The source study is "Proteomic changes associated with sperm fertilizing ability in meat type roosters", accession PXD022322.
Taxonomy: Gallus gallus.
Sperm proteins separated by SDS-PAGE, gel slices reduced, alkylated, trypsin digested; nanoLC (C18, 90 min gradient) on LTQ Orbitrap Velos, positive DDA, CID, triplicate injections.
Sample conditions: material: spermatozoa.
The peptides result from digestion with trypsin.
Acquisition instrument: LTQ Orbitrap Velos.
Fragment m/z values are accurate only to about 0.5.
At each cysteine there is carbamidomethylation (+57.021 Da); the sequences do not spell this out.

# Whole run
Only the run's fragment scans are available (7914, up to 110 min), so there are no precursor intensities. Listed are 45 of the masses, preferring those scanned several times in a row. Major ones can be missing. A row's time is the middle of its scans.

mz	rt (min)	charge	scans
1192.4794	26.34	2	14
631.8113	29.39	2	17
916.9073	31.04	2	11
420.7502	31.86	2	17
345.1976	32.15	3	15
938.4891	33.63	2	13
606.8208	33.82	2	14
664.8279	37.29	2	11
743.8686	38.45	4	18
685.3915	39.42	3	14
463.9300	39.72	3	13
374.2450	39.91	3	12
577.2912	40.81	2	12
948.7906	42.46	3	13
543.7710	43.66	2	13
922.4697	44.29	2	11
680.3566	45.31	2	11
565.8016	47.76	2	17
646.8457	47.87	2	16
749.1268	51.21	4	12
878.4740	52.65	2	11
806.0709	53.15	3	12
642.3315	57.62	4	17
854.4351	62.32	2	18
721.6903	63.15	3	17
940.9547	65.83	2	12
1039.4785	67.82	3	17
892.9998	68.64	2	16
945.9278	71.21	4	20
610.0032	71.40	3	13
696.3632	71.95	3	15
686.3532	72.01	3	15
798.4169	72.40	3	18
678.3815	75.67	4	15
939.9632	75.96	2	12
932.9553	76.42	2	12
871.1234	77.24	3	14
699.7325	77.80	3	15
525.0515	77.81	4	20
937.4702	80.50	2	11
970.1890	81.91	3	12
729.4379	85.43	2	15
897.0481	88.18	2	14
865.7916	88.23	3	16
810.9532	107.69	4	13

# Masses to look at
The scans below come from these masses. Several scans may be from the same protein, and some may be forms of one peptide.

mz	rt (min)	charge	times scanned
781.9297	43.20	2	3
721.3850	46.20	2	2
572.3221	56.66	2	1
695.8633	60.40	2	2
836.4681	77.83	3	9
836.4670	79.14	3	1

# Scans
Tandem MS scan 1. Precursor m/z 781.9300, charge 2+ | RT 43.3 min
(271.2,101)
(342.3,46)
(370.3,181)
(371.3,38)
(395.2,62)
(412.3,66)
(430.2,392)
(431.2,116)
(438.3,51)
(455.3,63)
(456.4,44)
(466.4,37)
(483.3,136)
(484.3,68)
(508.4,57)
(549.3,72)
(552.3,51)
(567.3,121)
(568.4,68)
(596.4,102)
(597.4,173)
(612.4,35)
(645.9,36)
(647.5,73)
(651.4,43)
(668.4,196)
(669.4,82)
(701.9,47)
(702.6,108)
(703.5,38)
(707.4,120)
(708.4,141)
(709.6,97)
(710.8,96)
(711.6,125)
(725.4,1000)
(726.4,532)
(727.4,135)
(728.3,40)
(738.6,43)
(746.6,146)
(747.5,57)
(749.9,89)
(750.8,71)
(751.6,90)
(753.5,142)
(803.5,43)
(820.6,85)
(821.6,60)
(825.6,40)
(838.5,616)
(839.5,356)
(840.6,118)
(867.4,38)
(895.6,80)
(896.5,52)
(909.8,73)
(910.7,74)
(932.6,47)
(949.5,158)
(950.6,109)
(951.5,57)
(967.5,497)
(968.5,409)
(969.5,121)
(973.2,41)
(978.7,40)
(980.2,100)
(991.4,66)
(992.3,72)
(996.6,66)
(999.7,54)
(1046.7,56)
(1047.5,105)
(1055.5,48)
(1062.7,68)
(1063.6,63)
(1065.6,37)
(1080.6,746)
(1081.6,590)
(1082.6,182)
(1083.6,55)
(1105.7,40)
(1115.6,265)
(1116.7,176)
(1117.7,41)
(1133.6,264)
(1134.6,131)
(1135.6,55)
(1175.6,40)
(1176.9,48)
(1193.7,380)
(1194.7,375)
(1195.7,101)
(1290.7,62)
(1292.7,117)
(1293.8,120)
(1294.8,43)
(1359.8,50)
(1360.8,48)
Assignments: 430.2: y4; 567.3: y5 +H; 668.4: y6 +T; 725.4: y7 +G; 838.5: y8 +I; 967.5: y9 +E; 1080.6: y10 +L; 1193.7: y11 +I; 597.4: y11(2+); 1292.7: y12 +V; 746.6: y14(2+) +AQ; 271.2: b3 +AAQ; 370.3: b4 +V; 483.3: b5 +I; 596.4: b6 +L; 895.6: b9 +EIG; 996.6: b10 +T; 1133.6: b11 +H; 1359.8: b13 +PE; 412.3: y4-H2O; 549.3: y5-H2O; 651.4: y6-NH3; 949.5: y9-H2O; 1062.7: y10-H2O; 1175.6: y11-H2O; 466.4: b5-NH3; 707.4: b7-H2O; 708.4: b7-NH3; 820.6: b8-H2O; 1115.6: b11-H2O; 342.3: a4; 455.3: a5; 1105.7: a11; 371.3: b4 M+1; 431.2: y4 M+1; 669.4: y6 M+1; 726.4: y7 M+1; 839.5: y8 M+1; 896.5: b9 M+1; 950.6: y9-H2O M+1; 1081.6: y10 M+1; 1116.7: b11-H2O M+1; 1134.6: b11 M+1; 1293.8: y12 M+1; 1360.8: b13 M+1
Best match: AAQVILEIGTHPEGK, near certain

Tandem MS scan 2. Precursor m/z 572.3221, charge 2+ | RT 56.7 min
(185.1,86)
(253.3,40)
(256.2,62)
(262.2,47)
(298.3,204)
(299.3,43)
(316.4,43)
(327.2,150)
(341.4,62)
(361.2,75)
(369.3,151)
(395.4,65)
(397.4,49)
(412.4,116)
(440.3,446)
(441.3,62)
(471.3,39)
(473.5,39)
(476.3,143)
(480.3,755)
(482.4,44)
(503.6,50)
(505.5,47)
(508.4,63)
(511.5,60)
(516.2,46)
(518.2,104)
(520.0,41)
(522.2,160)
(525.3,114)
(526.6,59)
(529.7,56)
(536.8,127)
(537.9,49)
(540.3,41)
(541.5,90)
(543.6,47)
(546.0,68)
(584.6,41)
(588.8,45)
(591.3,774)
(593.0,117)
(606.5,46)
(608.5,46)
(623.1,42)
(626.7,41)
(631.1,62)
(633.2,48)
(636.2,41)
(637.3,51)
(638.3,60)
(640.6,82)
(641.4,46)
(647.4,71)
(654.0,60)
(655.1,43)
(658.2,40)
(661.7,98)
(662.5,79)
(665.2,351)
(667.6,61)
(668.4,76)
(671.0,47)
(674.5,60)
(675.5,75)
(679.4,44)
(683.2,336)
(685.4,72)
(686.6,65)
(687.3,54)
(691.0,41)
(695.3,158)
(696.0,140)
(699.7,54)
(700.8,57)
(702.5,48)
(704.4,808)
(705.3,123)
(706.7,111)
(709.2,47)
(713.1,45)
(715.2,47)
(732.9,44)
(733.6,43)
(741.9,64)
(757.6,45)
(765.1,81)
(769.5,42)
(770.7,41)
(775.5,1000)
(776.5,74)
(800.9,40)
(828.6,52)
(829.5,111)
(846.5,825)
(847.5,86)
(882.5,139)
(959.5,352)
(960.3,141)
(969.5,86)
Assignments: 262.2: y2 +SR; 361.2: y3 +V; 476.3: y4 +D; 591.3: y5 +D; 704.4: y6 +L; 775.5: y7 +A; 846.5: y8 +A; 959.5: y9 +I; 480.3: y9(2+); 536.8: y10(2+) +I; 185.1: b2 +AI; 298.3: b3 +I; 369.3: b4 +A; 440.3: b5 +A; 668.4: b7 +LD; 882.5: b9 +DV; 969.5: b10 +S; 829.5: y8-NH3; 341.4: a4; 412.4: a5; 441.3: b5 M+1; 705.3: y6 M+1; 776.5: y7 M+1; 847.5: y8 M+1
Best match: AIIAALDDVSR, near certain

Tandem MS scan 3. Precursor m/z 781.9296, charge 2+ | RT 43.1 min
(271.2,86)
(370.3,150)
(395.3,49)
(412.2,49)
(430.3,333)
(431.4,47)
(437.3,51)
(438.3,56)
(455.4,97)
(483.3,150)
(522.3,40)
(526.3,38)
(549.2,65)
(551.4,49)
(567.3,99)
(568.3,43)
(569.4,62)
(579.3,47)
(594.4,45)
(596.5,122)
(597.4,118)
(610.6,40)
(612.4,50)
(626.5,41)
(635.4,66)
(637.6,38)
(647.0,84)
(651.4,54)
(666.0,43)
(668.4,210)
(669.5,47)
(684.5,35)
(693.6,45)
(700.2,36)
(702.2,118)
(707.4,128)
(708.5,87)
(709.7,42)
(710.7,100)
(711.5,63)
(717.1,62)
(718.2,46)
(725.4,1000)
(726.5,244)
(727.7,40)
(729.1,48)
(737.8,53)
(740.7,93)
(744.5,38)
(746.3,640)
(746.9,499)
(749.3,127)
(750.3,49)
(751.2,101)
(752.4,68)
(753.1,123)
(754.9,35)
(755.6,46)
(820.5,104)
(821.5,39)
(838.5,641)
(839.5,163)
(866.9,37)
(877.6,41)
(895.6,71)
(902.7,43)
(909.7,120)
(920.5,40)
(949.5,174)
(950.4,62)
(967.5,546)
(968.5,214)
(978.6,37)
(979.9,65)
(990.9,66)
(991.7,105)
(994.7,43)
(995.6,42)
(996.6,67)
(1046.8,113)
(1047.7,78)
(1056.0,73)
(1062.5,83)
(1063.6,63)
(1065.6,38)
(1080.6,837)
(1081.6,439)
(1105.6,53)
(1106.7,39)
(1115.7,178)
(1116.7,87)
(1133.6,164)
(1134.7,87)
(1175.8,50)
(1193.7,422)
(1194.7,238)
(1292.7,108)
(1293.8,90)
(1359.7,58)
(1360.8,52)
Same precursor as scan 1 and at about the same time. The peaks in common include that scan's y5, y6, y7, y9, y10, y11, y12 and y14(2+).
Assignments: 430.3: y4; 567.3: y5 +H; 668.4: y6 +T; 725.4: y7 +G; 967.5: y9 +EI; 1080.6: y10 +L; 1193.7: y11 +I; 1292.7: y12 +V; 647.0: y12(2+); 746.3: y14(2+) +AQ; 271.2: b3 +AAQ; 370.3: b4 +V; 483.3: b5 +I; 596.5: b6 +L; 895.6: b9 +EIG; 996.6: b10 +T; 1133.6: b11 +H; 1359.7: b13 +PE; 412.2: y4-H2O; 549.2: y5-H2O; 949.5: y9-H2O; 1062.5: y10-H2O; 579.3: b6-NH3; 877.6: b9-H2O; 978.6: b10-H2O; 1115.7: b11-H2O; 1105.6: a11; 707.4: b7-H2O or y7-H2O; 820.5: b8-H2O or y8-H2O; 838.5: y8 or b8; 431.4: y4 M+1; 669.5: y6 M+1; 726.5: y7 M+1; 968.5: y9 M+1; 1081.6: y10 M+1; 1116.7: b11-H2O M+1; 1134.7: b11 M+1; 1194.7: y11 M+1; 1293.8: y12 M+1; 1360.8: b13 M+1
Best match: AAQVILEIGTHPEGK, near certain

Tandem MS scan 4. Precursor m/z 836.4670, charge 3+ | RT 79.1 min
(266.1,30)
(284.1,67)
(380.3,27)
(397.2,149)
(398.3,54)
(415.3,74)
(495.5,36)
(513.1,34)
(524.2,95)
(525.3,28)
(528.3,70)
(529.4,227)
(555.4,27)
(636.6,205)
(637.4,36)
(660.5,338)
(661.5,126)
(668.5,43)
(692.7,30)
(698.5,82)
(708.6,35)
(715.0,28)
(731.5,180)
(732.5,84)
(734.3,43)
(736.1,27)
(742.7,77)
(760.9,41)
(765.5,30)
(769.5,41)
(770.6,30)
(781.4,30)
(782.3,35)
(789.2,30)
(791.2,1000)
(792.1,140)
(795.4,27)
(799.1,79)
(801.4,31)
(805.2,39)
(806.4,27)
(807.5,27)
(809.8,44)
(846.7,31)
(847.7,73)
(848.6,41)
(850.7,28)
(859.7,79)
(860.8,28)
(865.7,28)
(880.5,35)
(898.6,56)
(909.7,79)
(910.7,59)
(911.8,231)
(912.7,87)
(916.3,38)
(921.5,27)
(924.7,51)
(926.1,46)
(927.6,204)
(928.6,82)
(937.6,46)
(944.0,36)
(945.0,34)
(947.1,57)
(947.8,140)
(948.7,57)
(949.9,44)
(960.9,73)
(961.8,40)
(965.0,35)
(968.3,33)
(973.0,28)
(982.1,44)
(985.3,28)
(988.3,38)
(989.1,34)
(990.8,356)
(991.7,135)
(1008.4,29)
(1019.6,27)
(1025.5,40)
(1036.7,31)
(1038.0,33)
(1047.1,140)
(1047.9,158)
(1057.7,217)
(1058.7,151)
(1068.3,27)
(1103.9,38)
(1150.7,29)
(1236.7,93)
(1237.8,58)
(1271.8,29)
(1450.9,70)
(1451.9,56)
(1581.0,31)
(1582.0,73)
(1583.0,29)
Assignments: 660.5: y6; 731.5: y7 +A; 859.7: y8 +K; 1057.7: y10 +PT; 529.4: y10(2+); 1271.8: y12 +VD; 636.6: y12(2+); 1581.0: y15 +PPD; 791.2: y15(2+); 847.7: y16(2+) +L; 911.8: y17(2+) +K; 990.8: y19(2+) +SA; 1047.1: y20(2+) +I; 698.5: y20(3+); 415.3: b4; 528.3: b5 +I; 927.6: b9; 1236.7: b12 +PPD; 1450.9: b14 +VD; 924.7: b18(2+); 397.2: b4-H2O; 909.7: b9-H2O; 398.3: b4-H2O M+1; 661.5: y6 M+1; 732.5: y7 M+1; 860.8: y8 M+1; 928.6: b9 M+1; 1058.7: y10 M+1; 1237.8: b12 M+1; 1451.9: b14 M+1
Best match: (+42.01)-ASTLISAKLPPDVDPTKAPIAFGR, near certain

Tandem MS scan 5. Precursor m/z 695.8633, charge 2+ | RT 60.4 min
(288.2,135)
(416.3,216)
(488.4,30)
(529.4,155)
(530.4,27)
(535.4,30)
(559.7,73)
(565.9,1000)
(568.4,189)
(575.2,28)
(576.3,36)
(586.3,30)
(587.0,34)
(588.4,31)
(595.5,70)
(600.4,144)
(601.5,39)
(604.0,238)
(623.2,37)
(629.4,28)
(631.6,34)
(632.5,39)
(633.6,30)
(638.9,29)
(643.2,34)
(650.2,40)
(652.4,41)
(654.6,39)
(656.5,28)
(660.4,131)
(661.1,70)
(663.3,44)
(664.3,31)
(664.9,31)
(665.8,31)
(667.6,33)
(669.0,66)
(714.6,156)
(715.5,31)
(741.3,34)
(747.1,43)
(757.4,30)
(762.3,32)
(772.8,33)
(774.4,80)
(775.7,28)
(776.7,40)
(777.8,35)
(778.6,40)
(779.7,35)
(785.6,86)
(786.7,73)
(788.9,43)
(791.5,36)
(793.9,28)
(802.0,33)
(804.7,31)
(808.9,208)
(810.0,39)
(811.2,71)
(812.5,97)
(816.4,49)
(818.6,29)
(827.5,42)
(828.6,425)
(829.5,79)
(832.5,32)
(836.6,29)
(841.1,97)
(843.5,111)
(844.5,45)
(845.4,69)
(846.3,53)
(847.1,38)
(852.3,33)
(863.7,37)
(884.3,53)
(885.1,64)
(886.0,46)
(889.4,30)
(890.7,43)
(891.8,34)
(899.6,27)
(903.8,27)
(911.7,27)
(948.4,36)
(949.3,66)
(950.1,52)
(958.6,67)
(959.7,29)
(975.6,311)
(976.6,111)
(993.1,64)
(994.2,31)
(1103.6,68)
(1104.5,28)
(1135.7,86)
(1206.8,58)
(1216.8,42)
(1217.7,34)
Assignments: 288.2: y2 +LR; 529.4: y4 +LQ; 600.4: y5 +A; 714.6: y6 +N; 828.6: y7 +N; 975.6: y8 +F; 1135.7: y9 +C; 568.4: y9(2+); 604.0: y10(2+) +A; 791.5: b7; 1103.6: b10 +ALQ; 1216.8: b11 +L; 774.4: b7-NH3; 845.4: b8-NH3; 535.4: a5; 416.3: y3 or b4; 660.4: y11(2+) or b6-NH3; 530.4: y4 M+1; 601.5: y5 M+1; 715.5: y6 M+1; 829.5: y7 M+1; 976.6: y8 M+1; 1104.5: b10 M+1; 1217.7: b11 M+1
Best match: ALACFNNALQLR, near certain

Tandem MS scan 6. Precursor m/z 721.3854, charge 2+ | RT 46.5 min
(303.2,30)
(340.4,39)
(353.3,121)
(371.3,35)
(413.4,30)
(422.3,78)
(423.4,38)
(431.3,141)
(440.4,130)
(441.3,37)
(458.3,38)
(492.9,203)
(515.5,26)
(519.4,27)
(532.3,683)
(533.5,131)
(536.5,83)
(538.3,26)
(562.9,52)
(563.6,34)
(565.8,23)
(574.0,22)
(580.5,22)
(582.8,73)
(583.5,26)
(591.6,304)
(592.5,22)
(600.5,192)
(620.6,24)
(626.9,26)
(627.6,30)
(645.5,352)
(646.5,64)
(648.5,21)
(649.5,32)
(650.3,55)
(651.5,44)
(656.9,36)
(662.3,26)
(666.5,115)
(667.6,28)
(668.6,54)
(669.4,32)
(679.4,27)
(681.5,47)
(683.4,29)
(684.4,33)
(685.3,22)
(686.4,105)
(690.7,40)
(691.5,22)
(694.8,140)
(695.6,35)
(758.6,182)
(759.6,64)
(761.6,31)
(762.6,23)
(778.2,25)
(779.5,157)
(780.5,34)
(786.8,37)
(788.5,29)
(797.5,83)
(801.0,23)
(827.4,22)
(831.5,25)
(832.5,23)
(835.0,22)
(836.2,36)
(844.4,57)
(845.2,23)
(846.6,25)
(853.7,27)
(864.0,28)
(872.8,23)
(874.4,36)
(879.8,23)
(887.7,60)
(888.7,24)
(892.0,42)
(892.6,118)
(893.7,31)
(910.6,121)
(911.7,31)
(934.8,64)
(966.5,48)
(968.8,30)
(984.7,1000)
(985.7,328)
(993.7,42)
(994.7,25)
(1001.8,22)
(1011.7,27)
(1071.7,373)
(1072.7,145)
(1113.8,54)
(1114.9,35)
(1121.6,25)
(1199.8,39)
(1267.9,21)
Assignments: 303.2: y2 +QR; 431.3: y3 +Q; 532.3: y4 +T; 645.5: y5 +L; 758.6: y6 +L; 984.7: y8 +PE; 492.9: y8(2+); 1071.7: y9 +S; 536.5: y9(2+); 1199.8: y10 +Q; 600.5: y10(2+); 371.3: b3 +EIQ; 458.3: b4 +S; 684.4: b6 +PE; 797.5: b7 +L; 910.6: b8 +L; 1011.7: b9 +T; 591.6: y10-H2O(2+); 353.3: b3-H2O; 440.4: b4-H2O; 538.3: b5-NH3; 666.5: b6-H2O; 779.5: b7-H2O; 892.6: b8-H2O; 993.7: b9-H2O; 1121.6: b10-H2O; 533.5: y4 M+1; 646.5: y5 M+1; 667.6: b6-H2O M+1; 759.6: y6 M+1; 893.7: b8-H2O M+1; 911.7: b8 M+1; 985.7: y8 M+1; 1072.7: y9 M+1
Best match: EIQSPELLTQQR, near certain

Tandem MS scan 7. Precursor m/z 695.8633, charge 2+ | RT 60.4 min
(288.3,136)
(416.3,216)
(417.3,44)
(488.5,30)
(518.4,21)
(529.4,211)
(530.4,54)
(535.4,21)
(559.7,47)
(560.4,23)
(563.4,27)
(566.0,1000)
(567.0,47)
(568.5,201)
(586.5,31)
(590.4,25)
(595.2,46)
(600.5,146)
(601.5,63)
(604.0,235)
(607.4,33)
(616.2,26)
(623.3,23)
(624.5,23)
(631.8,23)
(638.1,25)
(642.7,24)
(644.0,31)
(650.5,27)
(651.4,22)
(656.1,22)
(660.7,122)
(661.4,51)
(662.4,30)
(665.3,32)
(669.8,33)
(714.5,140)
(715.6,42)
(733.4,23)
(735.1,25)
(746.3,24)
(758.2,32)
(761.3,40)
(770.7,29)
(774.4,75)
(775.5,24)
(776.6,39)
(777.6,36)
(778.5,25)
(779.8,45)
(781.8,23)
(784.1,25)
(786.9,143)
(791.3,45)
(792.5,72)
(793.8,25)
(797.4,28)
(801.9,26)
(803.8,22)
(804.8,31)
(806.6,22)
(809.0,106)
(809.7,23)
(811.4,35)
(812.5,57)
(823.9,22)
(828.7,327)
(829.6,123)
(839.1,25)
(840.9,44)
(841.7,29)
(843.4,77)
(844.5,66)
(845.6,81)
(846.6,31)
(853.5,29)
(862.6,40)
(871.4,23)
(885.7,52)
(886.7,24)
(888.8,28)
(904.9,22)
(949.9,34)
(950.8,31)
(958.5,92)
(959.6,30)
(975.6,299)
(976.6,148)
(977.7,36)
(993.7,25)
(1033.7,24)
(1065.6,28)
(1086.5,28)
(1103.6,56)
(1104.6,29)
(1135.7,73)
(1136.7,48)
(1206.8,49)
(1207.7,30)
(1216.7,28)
Same precursor as scan 5 and at about the same time. Shared peaks include that scan's y4, y5, y6, y7, y8, y9, y9(2+) and y10(2+).
Assignments: 288.3: y2 +LR; 529.4: y4 +LQ; 600.5: y5 +A; 714.5: y6 +N; 828.7: y7 +N; 975.6: y8 +F; 1135.7: y9 +C; 568.5: y9(2+); 1206.8: y10 +A; 604.0: y10(2+); 660.7: y11(2+) +L; 563.4: b5; 1103.6: b10; 1216.7: b11 +L; 774.4: b7-NH3; 845.6: b8-NH3; 958.5: b9-NH3; 535.4: a5; 416.3: b4 or y3; 530.4: y4 M+1; 601.5: y5 M+1; 715.6: y6 M+1; 775.5: b7-NH3 M+1; 829.6: y7 M+1; 846.6: b8-NH3 M+1; 959.6: b9-NH3 M+1; 976.6: y8 M+1; 1104.6: b10 M+1; 1136.7: y9 M+1; 1207.7: y10 M+1
Best match: ALACFNNALQLR, near certain

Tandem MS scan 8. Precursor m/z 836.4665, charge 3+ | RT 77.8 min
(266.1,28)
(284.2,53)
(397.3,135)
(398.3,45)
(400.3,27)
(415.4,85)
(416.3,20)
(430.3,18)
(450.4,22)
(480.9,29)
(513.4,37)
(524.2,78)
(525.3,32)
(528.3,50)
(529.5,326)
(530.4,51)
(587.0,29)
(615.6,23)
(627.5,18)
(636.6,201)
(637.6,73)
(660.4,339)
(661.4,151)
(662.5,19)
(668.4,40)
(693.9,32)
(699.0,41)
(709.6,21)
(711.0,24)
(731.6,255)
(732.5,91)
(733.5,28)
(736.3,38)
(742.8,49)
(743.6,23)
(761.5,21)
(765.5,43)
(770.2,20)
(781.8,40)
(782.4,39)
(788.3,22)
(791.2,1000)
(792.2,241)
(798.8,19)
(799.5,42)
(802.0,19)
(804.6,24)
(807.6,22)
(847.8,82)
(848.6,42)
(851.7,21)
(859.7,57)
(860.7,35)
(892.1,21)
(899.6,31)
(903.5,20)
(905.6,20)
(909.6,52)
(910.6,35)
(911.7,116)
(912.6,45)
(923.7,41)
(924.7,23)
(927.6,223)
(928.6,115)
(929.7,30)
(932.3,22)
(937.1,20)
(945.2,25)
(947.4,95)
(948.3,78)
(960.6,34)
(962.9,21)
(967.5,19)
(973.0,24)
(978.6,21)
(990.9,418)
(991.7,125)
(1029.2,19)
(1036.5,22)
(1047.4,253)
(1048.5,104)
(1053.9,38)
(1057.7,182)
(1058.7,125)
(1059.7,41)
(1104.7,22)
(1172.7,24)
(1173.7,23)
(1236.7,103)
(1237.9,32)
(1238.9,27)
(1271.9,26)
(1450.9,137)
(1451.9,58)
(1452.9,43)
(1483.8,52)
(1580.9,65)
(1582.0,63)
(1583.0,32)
The same precursor as scan 4. Recurring here: that scan's y10(2+), y12(2+), y15, y15(2+), y16(2+), y17(2+), y19(2+) and y20(2+).
Assignments: 450.4: y4; 660.4: y6 +PI; 731.6: y7 +A; 859.7: y8 +K; 960.6: y9 +T; 480.9: y9(2+); 1057.7: y10 +P; 529.5: y10(2+); 1172.7: y11 +D; 636.6: y12(2+) +V; 693.9: y13(2+) +D; 1483.8: y14 +P; 1580.9: y15 +P; 791.2: y15(2+); 847.8: y16(2+) +L; 911.7: y17(2+) +K; 947.4: y18(2+) +A; 990.9: y19(2+) +S; 1047.4: y20(2+) +I; 415.4: b4; 528.3: b5 +I; 927.6: b9; 1236.7: b12 +PPD; 1450.9: b14 +VD; 284.2: b3-H2O; 397.3: b4-H2O; 909.6: b9-H2O; 1104.7: b11-NH3; 398.3: b4-H2O M+1; 416.3: b4 M+1; 661.4: y6 M+1; 732.5: y7 M+1; 860.7: y8 M+1; 928.6: b9 M+1; 1058.7: y10 M+1; 1237.9: b12 M+1; 1451.9: b14 M+1; 1582.0: y15 M+1
Best match: (+42.01)-ASTLISAKLPPDVDPTKAPIAFGR, near certain

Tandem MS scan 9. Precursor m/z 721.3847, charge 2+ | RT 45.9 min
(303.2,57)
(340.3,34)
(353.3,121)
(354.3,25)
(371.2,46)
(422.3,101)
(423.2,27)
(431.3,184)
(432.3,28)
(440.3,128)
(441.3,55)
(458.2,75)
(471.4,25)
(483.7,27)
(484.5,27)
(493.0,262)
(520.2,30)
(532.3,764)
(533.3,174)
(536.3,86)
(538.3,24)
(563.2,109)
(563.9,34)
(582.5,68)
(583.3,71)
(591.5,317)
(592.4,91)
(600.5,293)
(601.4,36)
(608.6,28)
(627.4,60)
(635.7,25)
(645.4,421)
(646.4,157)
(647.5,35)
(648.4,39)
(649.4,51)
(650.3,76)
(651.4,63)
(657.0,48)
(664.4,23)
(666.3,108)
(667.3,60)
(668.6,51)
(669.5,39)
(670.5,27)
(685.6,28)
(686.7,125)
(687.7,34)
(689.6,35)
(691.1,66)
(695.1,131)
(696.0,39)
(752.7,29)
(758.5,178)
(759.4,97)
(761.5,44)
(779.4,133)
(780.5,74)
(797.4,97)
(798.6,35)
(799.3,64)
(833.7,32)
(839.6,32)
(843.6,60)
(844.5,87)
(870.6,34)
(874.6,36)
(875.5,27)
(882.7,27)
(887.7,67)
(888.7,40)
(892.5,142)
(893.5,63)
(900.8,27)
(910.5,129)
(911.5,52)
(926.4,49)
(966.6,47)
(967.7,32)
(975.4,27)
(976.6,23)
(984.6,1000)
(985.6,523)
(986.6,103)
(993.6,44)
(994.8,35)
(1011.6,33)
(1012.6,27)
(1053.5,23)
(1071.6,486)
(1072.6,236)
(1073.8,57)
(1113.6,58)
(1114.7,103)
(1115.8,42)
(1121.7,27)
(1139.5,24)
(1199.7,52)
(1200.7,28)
The same precursor as scan 6. The peaks in common include scan 6's y5, y6, y8, y8(2+), y9, y9(2+), y10 and y10(2+).
Assignments: 303.2: y2 +QR; 431.3: y3 +Q; 532.3: y4 +T; 645.4: y5 +L; 758.5: y6 +L; 984.6: y8 +PE; 493.0: y8(2+); 1071.6: y9 +S; 536.3: y9(2+); 1199.7: y10 +Q; 600.5: y10(2+); 371.2: b3 +EIQ; 458.2: b4 +S; 797.4: b7 +PEL; 910.5: b8 +L; 1011.6: b9 +T; 1139.5: b10 +Q; 627.4: y5-H2O; 966.6: y8-H2O; 591.5: y10-H2O(2+); 353.3: b3-H2O; 440.3: b4-H2O; 538.3: b5-NH3; 666.3: b6-H2O; 779.4: b7-H2O; 892.5: b8-H2O; 993.6: b9-H2O; 1121.7: b10-H2O; 432.3: y3 M+1; 533.3: y4 M+1; 646.4: y5 M+1; 759.4: y6 M+1; 911.5: b8 M+1; 967.7: y8-H2O M+1; 985.6: y8 M+1; 994.8: b9-H2O M+1; 1072.6: y9 M+1; 1200.7: y10 M+1
Best match: EIQSPELLTQQR, near certain

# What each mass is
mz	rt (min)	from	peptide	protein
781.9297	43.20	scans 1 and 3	AAQVILEIGTHPEGK	RSPH14
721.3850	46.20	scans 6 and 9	EIQSPELLTQQR	RSPH14
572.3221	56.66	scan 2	AIIAALDDVSR	TTC25
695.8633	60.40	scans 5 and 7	ALACFNNALQLR	TTC25
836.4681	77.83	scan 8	(+42.01)-ASTLISAKLPPDVDPTKAPIAFGR	RSPH14
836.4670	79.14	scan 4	(+42.01)-ASTLISAKLPPDVDPTKAPIAFGR	RSPH14

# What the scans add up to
- Scans 1, 3, 4, 6, 8 and 9: 3 peptides of Radial spoke head 14 homolog (RSPH14, A0A8V1ADH4). These scans cover residues 2-25, 34-45 and 208-222 of its 340 residues.
- Scans 2, 5 and 7: 2 peptides of Outer dynein arm-docking complex subunit 4 (TTC25, A0A8V0ZSQ0). These scans cover residues 30-41 and 474-484 of its 630 residues.